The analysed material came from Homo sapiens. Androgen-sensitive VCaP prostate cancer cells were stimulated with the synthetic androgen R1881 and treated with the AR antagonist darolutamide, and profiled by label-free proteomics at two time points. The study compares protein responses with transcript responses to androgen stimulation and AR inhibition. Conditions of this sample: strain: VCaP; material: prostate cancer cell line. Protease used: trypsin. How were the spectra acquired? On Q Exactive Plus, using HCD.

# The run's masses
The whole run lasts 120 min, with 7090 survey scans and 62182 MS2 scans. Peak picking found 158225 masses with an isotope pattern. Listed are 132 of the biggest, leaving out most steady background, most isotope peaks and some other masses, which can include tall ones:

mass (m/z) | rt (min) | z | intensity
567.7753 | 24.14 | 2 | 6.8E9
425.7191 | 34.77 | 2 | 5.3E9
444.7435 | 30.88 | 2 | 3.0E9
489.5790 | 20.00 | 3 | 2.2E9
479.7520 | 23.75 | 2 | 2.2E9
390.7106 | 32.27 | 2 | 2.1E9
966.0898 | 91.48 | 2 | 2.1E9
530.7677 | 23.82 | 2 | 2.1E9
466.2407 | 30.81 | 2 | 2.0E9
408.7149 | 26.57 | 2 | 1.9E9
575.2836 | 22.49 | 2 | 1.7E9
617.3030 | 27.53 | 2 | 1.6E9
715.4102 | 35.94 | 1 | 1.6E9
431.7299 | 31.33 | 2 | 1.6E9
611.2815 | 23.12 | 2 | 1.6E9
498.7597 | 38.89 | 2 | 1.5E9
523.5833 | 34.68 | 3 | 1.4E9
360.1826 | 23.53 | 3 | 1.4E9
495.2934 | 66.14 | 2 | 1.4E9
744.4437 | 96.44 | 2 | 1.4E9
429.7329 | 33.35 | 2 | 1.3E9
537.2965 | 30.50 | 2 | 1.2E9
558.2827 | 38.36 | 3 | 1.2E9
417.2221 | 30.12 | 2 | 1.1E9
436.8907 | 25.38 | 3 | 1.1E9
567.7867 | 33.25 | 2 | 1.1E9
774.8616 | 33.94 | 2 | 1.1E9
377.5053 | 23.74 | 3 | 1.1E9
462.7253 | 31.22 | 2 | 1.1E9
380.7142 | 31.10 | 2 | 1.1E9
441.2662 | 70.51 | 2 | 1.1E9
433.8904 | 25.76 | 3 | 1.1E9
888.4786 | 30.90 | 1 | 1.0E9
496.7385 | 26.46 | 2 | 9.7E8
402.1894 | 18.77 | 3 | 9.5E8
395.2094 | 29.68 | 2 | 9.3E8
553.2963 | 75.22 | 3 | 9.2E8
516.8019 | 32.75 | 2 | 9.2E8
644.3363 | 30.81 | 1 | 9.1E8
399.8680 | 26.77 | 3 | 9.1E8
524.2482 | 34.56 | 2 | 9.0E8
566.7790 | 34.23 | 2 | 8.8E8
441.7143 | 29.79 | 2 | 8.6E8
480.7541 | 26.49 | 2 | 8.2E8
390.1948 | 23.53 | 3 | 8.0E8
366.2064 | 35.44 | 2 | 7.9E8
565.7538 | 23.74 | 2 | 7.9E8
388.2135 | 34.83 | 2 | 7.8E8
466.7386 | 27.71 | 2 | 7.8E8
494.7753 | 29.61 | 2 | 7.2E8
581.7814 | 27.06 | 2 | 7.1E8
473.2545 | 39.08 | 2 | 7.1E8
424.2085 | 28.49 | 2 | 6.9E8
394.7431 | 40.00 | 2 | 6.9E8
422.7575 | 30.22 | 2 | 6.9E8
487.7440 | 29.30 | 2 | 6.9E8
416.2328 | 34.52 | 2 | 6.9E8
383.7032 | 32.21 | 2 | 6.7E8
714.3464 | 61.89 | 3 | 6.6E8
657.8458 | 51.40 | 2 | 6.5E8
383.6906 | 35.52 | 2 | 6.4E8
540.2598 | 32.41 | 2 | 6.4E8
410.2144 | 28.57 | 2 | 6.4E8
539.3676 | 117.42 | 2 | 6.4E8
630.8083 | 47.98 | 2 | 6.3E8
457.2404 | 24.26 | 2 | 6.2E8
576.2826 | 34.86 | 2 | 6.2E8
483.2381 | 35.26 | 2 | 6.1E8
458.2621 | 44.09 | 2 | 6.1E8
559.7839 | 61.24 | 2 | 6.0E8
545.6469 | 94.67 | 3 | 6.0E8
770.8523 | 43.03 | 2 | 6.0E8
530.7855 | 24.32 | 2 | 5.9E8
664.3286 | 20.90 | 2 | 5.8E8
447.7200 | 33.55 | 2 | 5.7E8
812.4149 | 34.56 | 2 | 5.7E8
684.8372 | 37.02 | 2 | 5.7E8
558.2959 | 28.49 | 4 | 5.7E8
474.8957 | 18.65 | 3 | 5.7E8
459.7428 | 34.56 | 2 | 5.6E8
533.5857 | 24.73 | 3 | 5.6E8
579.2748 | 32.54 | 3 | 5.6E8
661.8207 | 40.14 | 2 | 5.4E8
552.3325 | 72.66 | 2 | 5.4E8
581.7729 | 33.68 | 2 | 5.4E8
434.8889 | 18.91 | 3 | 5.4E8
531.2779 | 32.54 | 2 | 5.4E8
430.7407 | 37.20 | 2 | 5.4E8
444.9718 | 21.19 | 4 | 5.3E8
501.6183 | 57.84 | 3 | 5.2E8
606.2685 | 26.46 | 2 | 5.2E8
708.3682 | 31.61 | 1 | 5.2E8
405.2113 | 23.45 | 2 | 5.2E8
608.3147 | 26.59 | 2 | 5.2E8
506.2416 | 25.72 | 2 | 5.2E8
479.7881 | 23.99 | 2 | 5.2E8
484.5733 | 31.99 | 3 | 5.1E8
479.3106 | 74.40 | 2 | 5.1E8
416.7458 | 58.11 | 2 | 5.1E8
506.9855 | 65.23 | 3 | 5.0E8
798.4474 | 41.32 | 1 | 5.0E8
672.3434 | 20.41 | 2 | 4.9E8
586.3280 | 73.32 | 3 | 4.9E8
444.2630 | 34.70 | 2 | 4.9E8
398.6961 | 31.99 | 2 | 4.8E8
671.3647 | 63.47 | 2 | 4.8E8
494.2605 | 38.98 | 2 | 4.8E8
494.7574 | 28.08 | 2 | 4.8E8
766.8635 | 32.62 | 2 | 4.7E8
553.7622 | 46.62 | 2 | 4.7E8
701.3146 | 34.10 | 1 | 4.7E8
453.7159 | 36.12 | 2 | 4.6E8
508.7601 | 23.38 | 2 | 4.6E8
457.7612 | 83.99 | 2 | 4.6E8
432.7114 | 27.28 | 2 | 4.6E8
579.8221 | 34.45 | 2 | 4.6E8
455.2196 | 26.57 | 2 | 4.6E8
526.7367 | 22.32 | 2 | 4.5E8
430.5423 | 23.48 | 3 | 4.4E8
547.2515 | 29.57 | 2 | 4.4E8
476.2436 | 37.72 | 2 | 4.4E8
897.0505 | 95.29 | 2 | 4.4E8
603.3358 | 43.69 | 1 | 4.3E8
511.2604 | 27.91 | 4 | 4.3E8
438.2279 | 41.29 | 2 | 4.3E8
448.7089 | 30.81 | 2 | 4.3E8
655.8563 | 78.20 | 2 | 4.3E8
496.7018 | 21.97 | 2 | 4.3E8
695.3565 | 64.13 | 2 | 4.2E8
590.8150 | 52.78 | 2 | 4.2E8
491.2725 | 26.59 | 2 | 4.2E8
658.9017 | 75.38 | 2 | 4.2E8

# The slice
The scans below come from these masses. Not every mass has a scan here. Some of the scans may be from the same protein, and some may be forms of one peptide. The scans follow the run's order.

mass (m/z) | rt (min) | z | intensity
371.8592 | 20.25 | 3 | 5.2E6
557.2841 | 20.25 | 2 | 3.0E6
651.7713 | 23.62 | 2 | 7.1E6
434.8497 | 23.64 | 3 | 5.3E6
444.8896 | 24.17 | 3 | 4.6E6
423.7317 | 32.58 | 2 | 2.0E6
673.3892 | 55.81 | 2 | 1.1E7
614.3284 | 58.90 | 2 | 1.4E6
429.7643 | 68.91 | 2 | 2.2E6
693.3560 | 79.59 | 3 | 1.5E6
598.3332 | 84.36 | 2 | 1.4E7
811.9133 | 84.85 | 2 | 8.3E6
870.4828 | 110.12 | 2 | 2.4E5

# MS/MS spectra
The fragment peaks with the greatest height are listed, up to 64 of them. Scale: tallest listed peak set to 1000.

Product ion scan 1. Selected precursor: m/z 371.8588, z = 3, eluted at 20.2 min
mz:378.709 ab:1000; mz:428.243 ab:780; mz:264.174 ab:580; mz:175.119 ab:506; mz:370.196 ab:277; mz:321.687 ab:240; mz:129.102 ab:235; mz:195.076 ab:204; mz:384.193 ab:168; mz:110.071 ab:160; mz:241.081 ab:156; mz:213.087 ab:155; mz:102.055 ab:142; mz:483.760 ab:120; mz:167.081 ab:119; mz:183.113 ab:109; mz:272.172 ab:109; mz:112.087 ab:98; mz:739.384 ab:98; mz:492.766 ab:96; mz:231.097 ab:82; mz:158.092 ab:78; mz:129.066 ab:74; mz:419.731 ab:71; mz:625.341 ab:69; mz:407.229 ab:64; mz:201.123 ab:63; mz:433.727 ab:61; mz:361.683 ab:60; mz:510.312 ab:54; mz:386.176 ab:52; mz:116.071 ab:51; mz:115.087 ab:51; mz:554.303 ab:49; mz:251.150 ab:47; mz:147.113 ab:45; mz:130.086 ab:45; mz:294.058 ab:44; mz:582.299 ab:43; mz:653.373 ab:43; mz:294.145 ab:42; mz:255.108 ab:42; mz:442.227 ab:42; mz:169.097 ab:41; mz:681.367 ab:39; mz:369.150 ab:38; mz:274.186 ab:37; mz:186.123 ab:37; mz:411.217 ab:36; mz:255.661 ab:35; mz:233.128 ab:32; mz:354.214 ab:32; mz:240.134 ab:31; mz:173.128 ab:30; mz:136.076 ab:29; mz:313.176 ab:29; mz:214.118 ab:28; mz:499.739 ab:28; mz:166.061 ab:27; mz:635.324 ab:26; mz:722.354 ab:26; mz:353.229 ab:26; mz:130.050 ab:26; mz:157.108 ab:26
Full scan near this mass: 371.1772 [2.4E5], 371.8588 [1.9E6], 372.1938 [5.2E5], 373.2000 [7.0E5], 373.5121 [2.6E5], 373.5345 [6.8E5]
Match: EEVNDRPVR
How sure: firm
From: Protein PRRC2C (PRRC2C, Q9Y520)
Marked peaks: 175.119 [y1], 274.186 [y2], 186.123 [y3^2], 264.174 [y4^2], 321.687 [y5^2], 378.709 [y6^2], 428.243 [y7^2], 492.766 [y8^2], 157.108 [y1-H2O], 158.092 [y1-NH3], 353.229 [y3-H2O], 354.214 [y3-NH3], 510.312 [y4-NH3], 255.661 [y4-NH3^2], 625.341 [y5-NH3], 313.176 [y5-NH3^2], 739.384 [y6-NH3], 370.196 [y6-NH3^2], 419.731 [y7-NH3^2], 483.760 [y8-H2O^2], 241.081 [b2-H2O], 102.055 [a1], 231.097 [a2], 214.118 [int. VN], 386.176 [int. NDR], 112.087 [immonium R-NH3]

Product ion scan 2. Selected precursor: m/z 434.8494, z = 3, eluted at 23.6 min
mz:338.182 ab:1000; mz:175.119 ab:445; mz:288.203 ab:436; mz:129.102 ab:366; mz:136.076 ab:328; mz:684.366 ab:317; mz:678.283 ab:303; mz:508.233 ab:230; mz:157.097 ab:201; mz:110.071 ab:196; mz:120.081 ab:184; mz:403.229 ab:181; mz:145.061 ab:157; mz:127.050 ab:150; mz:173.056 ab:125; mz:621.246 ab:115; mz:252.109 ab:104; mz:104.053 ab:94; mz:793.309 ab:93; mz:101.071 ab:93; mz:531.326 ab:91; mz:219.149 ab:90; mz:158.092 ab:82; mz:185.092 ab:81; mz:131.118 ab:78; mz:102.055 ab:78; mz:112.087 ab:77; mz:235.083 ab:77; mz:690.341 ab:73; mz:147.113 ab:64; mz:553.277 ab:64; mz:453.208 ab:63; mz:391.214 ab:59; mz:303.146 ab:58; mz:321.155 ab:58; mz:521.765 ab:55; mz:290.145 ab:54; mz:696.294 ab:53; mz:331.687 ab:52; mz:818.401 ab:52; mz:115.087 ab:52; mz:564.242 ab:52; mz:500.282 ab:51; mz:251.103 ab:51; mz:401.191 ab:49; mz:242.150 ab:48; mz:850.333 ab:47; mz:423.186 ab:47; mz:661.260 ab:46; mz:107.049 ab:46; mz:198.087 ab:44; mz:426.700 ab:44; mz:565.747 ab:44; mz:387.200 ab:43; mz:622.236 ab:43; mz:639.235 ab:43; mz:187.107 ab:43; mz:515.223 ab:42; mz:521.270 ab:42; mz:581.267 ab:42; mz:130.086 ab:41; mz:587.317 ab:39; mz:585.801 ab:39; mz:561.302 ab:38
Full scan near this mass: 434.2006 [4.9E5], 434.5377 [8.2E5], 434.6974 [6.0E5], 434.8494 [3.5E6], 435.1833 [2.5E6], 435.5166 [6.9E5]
Match: DGDYRDQDYR
How sure: firm
From: RNA-binding protein 10 (RBM10, P98175)
Marked peaks: 175.119 [y1], 338.182 [y2], 453.208 [y3], 581.267 [y4], 696.294 [y5], 426.700 [y6^2], 508.233 [y7^2], 565.747 [y8^2], 173.056 [b2], 850.333 [b7], 158.092 [y1-NH3], 321.155 [y2-NH3], 564.242 [y4-NH3], 678.283 [y5-H2O], 145.061 [a2], 515.223 [int. RDQD], 101.071 [immonium Q], 112.087 [immonium R-NH3], 136.076 [immonium Y]

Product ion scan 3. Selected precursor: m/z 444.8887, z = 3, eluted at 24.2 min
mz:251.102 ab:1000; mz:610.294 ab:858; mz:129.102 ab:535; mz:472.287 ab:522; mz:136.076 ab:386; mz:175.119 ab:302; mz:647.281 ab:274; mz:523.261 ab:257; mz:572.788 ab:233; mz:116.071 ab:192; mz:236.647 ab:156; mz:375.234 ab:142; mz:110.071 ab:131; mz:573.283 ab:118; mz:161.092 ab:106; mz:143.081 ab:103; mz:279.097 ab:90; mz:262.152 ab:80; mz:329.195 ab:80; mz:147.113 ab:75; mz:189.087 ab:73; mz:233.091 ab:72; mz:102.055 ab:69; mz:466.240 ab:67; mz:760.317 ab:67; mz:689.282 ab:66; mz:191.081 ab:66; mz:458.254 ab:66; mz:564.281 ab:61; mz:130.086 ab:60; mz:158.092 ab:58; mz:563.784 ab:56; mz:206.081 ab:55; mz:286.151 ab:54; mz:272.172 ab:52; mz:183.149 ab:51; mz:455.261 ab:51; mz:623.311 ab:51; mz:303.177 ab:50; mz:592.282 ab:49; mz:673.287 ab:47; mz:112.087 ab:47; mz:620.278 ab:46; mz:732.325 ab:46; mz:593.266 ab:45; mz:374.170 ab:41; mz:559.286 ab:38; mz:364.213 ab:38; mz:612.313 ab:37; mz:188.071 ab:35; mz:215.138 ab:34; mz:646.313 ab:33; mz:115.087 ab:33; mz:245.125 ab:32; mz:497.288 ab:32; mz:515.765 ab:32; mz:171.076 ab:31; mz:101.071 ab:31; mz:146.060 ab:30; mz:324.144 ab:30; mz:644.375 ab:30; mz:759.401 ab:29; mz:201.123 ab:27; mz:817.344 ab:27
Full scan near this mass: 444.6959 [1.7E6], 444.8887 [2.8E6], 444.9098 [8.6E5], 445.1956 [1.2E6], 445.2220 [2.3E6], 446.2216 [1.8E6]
Match: STNDRDATPLSR
How sure: firm
From: Nucleosome-remodeling factor subunit BPTF (BPTF, Q12830)
Marked peaks: 175.119 [y1], 262.152 [y2], 375.234 [y3], 472.287 [y4], 236.647 [y4^2], 644.375 [y6], 759.401 [y7], 458.254 [y8^2], 515.765 [y9^2], 572.788 [y10^2], 623.311 [y11^2], 189.087 [b2], 689.282 [b6], 760.317 [b7], 158.092 [y1-NH3], 245.125 [y2-NH3], 455.261 [y4-NH3], 563.784 [y10-H2O^2], 564.281 [y10-NH3^2], 171.076 [b2-H2O], 161.092 [a2], 732.325 [a7], 112.087 [immonium R-NH3]

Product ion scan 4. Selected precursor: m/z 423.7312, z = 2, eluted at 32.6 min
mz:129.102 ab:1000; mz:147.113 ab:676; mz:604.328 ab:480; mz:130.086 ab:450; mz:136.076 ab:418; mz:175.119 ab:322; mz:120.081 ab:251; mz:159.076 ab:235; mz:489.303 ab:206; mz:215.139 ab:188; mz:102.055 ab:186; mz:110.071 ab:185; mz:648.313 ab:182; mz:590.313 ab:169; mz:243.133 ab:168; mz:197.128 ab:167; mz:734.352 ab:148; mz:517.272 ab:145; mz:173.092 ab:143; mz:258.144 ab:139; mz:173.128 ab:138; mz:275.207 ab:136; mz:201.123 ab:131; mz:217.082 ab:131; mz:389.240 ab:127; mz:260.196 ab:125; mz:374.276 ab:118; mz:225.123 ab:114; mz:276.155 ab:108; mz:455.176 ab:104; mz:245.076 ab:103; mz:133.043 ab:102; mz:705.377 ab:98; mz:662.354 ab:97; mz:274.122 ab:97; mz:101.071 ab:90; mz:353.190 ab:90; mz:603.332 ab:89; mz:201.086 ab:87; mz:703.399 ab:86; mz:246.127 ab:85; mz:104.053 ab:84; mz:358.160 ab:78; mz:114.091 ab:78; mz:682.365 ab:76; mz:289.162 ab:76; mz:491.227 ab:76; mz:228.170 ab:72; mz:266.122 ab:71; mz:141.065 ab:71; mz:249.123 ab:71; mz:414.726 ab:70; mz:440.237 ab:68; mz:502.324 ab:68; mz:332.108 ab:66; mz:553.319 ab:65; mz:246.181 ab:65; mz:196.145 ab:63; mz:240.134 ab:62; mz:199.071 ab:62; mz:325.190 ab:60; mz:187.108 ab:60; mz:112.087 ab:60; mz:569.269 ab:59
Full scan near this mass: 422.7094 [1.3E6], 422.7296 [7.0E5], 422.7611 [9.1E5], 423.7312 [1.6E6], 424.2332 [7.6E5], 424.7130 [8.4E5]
Match: (+27.99)-LTDDVKK
How sure: fair
From: Splicing factor 3B subunit 2 (SF3B2, Q13435), if the peptide is right
Marked peaks: 147.113 [y1], 275.207 [y2], 374.276 [y3], 489.303 [y4], 604.328 [y5], 705.377 [y6], 353.190 [y6^2], 243.133 [b2], 358.160 [b3], 129.102 [y1-H2O], 130.086 [y1-NH3], 225.123 [b2-H2O], 455.176 [b4-H2O], 114.091 [a1], 215.139 [a2], 414.726 [precursor-H2O^2], 332.108 [int. TDD]

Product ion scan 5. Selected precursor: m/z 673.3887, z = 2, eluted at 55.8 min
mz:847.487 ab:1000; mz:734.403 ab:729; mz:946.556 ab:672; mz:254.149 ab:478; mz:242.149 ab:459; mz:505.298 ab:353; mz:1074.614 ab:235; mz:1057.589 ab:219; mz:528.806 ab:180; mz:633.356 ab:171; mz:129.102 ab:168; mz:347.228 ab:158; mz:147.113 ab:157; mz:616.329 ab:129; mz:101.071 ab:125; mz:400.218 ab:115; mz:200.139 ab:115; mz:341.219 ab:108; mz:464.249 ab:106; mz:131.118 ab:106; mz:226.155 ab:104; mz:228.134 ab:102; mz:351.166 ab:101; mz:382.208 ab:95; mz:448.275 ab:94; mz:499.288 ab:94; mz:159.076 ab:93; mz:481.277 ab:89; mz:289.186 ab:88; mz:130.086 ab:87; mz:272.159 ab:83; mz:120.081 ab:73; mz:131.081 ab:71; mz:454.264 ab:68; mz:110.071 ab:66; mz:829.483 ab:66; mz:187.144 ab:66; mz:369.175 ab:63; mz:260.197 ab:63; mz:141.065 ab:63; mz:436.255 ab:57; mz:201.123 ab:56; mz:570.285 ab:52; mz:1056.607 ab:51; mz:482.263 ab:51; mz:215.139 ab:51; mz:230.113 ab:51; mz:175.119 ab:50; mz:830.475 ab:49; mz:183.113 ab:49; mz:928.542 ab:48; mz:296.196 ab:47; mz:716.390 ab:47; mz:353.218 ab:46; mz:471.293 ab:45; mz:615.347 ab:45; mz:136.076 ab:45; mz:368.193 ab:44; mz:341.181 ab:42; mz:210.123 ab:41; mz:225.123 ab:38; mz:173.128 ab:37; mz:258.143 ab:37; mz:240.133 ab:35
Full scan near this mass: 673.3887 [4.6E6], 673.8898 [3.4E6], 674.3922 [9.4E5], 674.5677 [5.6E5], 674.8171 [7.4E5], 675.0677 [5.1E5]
Match: GTIQVITQGTSLK
How sure: firm
From: D-3-phosphoglycerate dehydrogenase (PHGDH, O43175)
Marked peaks: 147.113 [y1], 260.197 [y2], 347.228 [y3], 448.275 [y4], 505.298 [y5], 633.356 [y6], 734.403 [y7], 847.487 [y8], 946.556 [y9], 1074.614 [y10], 159.076 [b2], 272.159 [b3], 400.218 [b4], 499.288 [b5], 129.102 [y1-H2O], 130.086 [y1-NH3], 615.347 [y6-H2O], 616.329 [y6-NH3], 716.390 [y7-H2O], 829.483 [y8-H2O], 928.542 [y9-H2O], 1056.607 [y10-H2O], 1057.589 [y10-NH3], 528.806 [y10-H2O^2], 141.065 [b2-H2O], 254.149 [b3-H2O], 382.208 [b4-H2O], 481.277 [b5-H2O], 482.263 [b5-NH3], 131.081 [a2], 471.293 [a5], 173.128 [int. SL-CO], 183.113 [int. SL-H2O], 187.144 [int. TI-CO], 200.139 [int. QV-CO], 201.123 [int. SL], 215.139 [int. TI], 228.134 [int. QV], 230.113 [int. TQ], 242.149 [int. IQ], 341.219 [int. IQV], 101.071 [immonium Q]

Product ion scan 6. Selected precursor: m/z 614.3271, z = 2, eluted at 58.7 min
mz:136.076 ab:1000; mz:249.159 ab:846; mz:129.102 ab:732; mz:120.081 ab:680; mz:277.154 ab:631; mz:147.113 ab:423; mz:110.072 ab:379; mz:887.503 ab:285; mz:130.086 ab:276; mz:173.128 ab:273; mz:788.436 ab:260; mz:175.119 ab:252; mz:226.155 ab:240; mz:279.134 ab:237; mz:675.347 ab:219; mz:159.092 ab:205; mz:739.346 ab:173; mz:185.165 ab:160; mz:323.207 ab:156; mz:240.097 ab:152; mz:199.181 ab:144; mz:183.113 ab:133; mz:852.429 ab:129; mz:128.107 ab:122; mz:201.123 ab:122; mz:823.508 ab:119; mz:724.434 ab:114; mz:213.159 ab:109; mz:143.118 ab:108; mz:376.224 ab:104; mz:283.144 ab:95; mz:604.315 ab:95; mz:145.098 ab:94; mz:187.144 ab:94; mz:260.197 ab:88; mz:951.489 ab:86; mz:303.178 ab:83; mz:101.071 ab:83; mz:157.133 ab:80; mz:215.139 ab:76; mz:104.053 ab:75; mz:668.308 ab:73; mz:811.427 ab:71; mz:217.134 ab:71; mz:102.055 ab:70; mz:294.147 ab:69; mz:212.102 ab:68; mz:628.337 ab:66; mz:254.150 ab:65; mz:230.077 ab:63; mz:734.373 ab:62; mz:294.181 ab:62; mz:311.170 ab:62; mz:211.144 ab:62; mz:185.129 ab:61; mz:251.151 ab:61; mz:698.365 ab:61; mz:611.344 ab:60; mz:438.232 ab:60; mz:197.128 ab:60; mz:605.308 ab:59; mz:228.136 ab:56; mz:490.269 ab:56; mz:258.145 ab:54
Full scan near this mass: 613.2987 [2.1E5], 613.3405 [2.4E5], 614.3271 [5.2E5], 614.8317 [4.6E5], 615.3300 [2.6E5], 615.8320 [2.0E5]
Match: YLVLANM(+15.99)LM(+15.99)K
How sure: firm
From: COP9 signalosome complex subunit 2 (COPS2, P61201)
Marked peaks: 147.113 [y1], 294.147 [y2], 668.308 [y5], 739.346 [y6], 852.429 [y7], 951.489 [y8], 277.154 [b2], 376.224 [b3], 129.102 [y1-H2O], 130.086 [y1-NH3], 490.269 [y4-CH4SO], 604.315 [y5-CH4SO], 675.347 [y6-CH4SO], 788.436 [y7-CH4SO], 887.503 [y8-CH4SO], 249.159 [a2], 104.053 [immonium M], 136.076 [immonium Y]

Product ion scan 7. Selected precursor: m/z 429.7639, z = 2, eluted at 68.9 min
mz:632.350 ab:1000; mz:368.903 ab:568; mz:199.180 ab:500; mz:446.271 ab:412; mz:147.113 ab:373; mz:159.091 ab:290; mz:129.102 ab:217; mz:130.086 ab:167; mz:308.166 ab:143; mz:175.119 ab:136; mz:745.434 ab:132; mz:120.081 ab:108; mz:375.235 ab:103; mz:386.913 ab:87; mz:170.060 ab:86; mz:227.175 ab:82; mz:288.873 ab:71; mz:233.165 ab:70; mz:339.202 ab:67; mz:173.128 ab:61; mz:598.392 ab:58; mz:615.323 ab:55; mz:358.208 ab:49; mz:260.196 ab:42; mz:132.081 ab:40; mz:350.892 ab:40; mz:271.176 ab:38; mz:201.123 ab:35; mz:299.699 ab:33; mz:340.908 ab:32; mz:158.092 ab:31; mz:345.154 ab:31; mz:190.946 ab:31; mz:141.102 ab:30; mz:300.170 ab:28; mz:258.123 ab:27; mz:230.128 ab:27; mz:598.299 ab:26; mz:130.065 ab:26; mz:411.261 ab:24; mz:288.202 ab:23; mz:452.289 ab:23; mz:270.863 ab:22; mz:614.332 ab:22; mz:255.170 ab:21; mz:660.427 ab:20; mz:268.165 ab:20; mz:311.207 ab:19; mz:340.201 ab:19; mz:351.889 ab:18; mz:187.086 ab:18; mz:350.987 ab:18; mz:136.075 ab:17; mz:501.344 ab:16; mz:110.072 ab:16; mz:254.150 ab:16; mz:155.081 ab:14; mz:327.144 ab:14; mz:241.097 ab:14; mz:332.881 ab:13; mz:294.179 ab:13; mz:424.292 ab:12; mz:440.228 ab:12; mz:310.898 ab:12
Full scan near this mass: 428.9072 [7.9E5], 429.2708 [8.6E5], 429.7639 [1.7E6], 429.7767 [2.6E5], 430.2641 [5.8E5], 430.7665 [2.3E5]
Match: LLWASLR
How sure: firm
From: Nucleosome-remodeling factor subunit BPTF (BPTF, Q12830)
Marked peaks: 175.119 [y1], 288.202 [y2], 375.235 [y3], 446.271 [y4], 632.350 [y5], 745.434 [y6], 227.175 [b2], 158.092 [y1-NH3], 271.176 [y2-NH3], 358.208 [y3-NH3], 615.323 [y5-NH3], 308.166 [y5-NH3^2], 199.180 [a2], 173.128 [int. SL-CO], 201.123 [int. SL], 230.128 [int. WA-CO], 258.123 [int. WA], 300.170 [int. LW], 327.144 [int. WAS-H2O], 345.154 [int. WAS], 159.091 [immonium W]

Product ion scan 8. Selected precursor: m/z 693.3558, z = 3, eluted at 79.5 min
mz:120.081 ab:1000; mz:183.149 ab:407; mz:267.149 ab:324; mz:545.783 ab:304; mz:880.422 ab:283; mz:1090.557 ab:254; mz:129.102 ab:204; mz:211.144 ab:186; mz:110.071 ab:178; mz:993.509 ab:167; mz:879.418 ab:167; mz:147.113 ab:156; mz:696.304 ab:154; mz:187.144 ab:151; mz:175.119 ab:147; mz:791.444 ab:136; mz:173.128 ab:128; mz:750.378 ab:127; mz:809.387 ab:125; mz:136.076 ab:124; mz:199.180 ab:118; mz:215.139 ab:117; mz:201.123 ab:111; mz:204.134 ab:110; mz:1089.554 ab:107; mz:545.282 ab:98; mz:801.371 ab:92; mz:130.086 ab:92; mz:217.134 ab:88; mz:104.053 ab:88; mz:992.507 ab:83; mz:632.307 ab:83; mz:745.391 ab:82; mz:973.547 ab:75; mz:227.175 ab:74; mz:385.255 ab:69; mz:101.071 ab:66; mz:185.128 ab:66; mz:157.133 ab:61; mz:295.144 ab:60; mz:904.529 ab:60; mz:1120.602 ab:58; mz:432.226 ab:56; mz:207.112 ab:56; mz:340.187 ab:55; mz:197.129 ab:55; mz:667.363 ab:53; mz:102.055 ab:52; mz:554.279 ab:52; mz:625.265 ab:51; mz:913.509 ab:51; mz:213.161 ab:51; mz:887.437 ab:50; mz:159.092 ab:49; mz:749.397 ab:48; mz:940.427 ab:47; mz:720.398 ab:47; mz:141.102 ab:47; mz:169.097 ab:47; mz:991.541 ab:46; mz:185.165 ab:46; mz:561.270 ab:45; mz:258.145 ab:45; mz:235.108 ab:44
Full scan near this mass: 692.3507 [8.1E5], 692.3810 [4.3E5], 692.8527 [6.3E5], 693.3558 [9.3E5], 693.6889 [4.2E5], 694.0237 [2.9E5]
Match: LLVEHQAISFMLAEM(+15.99)AMK
How sure: tentative
Alternatives: LLVEHQAISFMLAEMAM(+15.99)K, speculative
Same sequence; the site is what is uncertain.
From: Medium-chain specific acyl-CoA dehydrogenase, mitochondrial (ACADM, P11310)
Marked peaks, assuming the first: 147.113 [y1], 625.265 [y5], 696.304 [y6], 809.387 [y7], 940.427 [y8], 227.175 [b2], 720.398 [b6], 791.444 [b7], 904.529 [b8], 991.541 [b9], 129.102 [y1-H2O], 130.086 [y1-NH3], 432.226 [y4-CH4SO], 561.270 [y5-CH4SO], 632.307 [y6-CH4SO], 745.391 [y7-CH4SO], 973.547 [b9-H2O], 1120.602 [b10-H2O], 199.180 [a2], 101.071 [immonium Q], 102.055 [immonium E], 104.053 [immonium M], 110.071 [immonium H], 120.081 [immonium F]

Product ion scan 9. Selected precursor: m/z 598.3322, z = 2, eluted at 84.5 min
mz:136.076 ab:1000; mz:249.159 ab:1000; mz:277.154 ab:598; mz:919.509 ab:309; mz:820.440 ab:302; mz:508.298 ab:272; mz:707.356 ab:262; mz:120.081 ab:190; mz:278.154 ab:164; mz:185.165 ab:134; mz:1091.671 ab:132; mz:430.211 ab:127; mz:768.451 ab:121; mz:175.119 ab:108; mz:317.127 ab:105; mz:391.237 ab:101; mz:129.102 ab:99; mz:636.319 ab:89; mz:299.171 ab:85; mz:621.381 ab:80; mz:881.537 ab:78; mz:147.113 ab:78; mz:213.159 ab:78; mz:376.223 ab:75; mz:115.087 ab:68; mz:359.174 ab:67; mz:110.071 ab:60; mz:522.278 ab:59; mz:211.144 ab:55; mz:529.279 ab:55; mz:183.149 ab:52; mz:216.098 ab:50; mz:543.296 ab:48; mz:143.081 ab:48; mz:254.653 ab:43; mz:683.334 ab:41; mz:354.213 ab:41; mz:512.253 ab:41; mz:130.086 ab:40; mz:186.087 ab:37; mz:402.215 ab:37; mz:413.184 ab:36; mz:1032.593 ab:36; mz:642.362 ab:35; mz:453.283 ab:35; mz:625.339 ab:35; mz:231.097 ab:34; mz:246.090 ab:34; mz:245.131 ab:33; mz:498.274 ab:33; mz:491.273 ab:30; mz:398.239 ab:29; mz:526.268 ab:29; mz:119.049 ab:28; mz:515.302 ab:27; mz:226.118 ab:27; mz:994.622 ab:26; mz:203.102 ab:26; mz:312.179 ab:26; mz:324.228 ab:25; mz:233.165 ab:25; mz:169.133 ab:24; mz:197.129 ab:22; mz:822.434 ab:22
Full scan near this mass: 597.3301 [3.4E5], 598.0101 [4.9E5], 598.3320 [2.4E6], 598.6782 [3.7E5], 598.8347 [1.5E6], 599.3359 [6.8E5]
Against scan 6, the neutral mass is about 31.99 Da lighter. The peaks in common include that scan's b2, b3 and y1. Moved by the same mass: scan 6's y5 to 636.319, y6 to 707.356, y7 to 820.440, y8 to 919.509.
Match: YLVLANMLMK
How sure: firm
From: COP9 signalosome complex subunit 2 (COPS2, P61201)
Marked peaks: 147.113 [y1], 278.154 [y2], 391.237 [y3], 522.278 [y4], 636.319 [y5], 707.356 [y6], 820.440 [y7], 919.509 [y8], 1032.593 [y9], 277.154 [b2], 376.223 [b3], 129.102 [y1-H2O], 130.086 [y1-NH3], 402.215 [y7-NH3^2], 249.159 [a2], 185.165 [int. LV-CO], 186.087 [int. AN], 213.159 [int. LV], 245.131 [int. ML], 246.090 [int. NM], 299.171 [int. LAN], 317.127 [int. ANM], 359.174 [int. NML], 398.239 [int. VLAN], 430.211 [int. LANM], 136.076 [immonium Y]

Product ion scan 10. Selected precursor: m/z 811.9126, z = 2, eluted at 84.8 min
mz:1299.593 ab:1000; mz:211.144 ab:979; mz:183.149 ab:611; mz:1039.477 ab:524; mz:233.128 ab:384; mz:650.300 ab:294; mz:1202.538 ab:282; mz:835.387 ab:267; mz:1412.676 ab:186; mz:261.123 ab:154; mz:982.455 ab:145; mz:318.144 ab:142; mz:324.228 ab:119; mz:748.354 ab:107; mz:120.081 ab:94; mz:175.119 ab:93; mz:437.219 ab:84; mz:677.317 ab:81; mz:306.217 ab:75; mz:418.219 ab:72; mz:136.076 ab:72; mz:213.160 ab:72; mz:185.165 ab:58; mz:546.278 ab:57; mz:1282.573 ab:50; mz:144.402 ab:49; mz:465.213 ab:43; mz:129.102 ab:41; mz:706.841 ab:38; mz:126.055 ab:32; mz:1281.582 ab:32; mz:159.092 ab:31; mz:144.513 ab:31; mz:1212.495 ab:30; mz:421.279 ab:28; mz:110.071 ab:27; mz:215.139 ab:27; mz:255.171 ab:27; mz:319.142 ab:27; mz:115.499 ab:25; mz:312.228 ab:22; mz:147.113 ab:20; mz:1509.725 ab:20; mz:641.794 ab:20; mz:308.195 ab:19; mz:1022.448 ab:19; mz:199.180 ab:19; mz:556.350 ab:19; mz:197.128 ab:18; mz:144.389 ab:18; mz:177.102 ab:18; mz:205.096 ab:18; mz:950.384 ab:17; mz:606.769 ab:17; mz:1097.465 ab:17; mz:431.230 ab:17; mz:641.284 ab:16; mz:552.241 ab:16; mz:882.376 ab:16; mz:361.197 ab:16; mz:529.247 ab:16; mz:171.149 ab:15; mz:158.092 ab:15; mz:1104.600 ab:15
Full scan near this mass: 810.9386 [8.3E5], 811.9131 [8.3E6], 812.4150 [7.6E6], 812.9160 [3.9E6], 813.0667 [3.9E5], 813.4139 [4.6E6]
Match: LPLPYGFSAMQGWR
How sure: firm
From: Protein phosphatase 1G (PPM1G, O15355)
Marked peaks: 175.119 [y1], 361.197 [y2], 418.219 [y3], 546.278 [y4], 677.317 [y5], 748.354 [y6], 835.387 [y7], 982.455 [y8], 1039.477 [y9], 1202.538 [y10], 1299.593 [y11], 650.300 [y11^2], 1412.676 [y12], 706.841 [y12^2], 1509.725 [y13], 211.144 [b2], 324.228 [b3], 421.279 [b4], 158.092 [y1-NH3], 529.247 [y4-NH3], 1022.448 [y9-NH3], 1281.582 [y11-H2O], 1282.573 [y11-NH3], 306.217 [b3-H2O], 183.149 [a2], 177.102 [int. GF-CO], 205.096 [int. GF], 233.128 [int. PY-CO], 261.123 [int. PY], 308.195 [int. PLP], 318.144 [int. PYG], 431.230 [int. LPYG], 465.213 [int. PYGF], 552.241 [int. PYGFS], 120.081 [immonium F], 136.076 [immonium Y], 159.092 [immonium W]

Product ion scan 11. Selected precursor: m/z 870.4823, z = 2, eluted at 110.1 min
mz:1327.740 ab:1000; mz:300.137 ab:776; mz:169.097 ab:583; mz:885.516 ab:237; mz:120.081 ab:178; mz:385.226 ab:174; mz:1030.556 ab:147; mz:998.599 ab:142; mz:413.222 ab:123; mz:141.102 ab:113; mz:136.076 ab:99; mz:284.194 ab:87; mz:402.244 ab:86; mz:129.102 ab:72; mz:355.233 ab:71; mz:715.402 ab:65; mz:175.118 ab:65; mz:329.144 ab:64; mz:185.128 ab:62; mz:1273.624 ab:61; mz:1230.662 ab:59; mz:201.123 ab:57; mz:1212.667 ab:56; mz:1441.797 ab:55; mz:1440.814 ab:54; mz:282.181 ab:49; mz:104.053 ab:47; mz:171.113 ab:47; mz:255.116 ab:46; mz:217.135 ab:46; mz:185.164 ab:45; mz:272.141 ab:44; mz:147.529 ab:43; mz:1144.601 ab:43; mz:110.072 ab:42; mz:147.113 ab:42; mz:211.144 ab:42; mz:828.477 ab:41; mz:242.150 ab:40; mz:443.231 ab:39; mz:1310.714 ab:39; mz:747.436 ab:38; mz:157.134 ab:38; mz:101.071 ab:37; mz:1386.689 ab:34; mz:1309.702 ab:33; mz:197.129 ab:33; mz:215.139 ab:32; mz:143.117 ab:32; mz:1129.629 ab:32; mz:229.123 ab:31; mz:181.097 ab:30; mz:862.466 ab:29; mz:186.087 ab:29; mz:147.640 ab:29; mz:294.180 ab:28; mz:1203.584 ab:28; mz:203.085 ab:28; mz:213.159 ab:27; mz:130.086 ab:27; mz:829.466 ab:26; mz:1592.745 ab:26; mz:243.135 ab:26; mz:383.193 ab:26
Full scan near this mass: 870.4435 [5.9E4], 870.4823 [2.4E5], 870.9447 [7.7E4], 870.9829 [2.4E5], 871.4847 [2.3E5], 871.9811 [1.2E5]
Match: PAMLPTMIGLLAEAGVR
How sure: firm
From: D-3-phosphoglycerate dehydrogenase (PHGDH, O43175)
Marked peaks: 175.118 [y1], 402.244 [y4], 715.402 [y7], 885.516 [y9], 998.599 [y10], 1129.629 [y11], 1327.740 [y13], 1440.814 [y14], 169.097 [b2], 300.137 [b3], 413.222 [b4], 385.226 [y4-NH3], 1212.667 [y12-H2O], 1310.714 [y13-NH3], 141.102 [a2], 272.141 [a3], 143.117 [int. IG-CO], 157.134 [int. LA-CO], 171.113 [int. IG], 185.128 [int. LA], 203.085 [int. AM], 211.144 [int. LP], 284.194 [int. IGL], 329.144 [int. AEAG], 355.233 [int. GLLA], 443.231 [int. MLPT], 104.053 [immonium M]

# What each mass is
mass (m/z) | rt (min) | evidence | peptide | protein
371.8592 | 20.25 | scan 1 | EEVNDRPVR | PRRC2C
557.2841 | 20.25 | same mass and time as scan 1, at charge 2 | EEVNDRPVR | PRRC2C
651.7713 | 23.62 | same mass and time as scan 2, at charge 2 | DGDYRDQDYR | RBM10
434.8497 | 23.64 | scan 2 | DGDYRDQDYR | RBM10
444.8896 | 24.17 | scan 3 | STNDRDATPLSR | BPTF
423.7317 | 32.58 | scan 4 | (+27.99)-LTDDVKK (uncertain) | SF3B2, if the peptide is right
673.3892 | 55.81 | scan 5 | GTIQVITQGTSLK | PHGDH
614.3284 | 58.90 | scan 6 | YLVLANM(+15.99)LM(+15.99)K | COPS2
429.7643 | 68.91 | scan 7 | LLWASLR | BPTF
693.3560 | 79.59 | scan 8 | LLVEHQAISFMLAEM(+15.99)AMK (site uncertain) | ACADM
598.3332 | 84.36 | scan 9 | YLVLANMLMK | COPS2
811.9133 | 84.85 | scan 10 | LPLPYGFSAMQGWR | PPM1G
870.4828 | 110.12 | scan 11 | PAMLPTMIGLLAEAGVR | PHGDH

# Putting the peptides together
- Scans 3 and 7: 2 peptides of Nucleosome-remodeling factor subunit BPTF (BPTF, Q12830). These scans cover residues 1386-1397 and 1912-1918 of its 3046 residues.
- Scans 5 and 11: 2 peptides of D-3-phosphoglycerate dehydrogenase (PHGDH, O43175). These scans cover residues 352-364 and 475-491 of its 533 residues.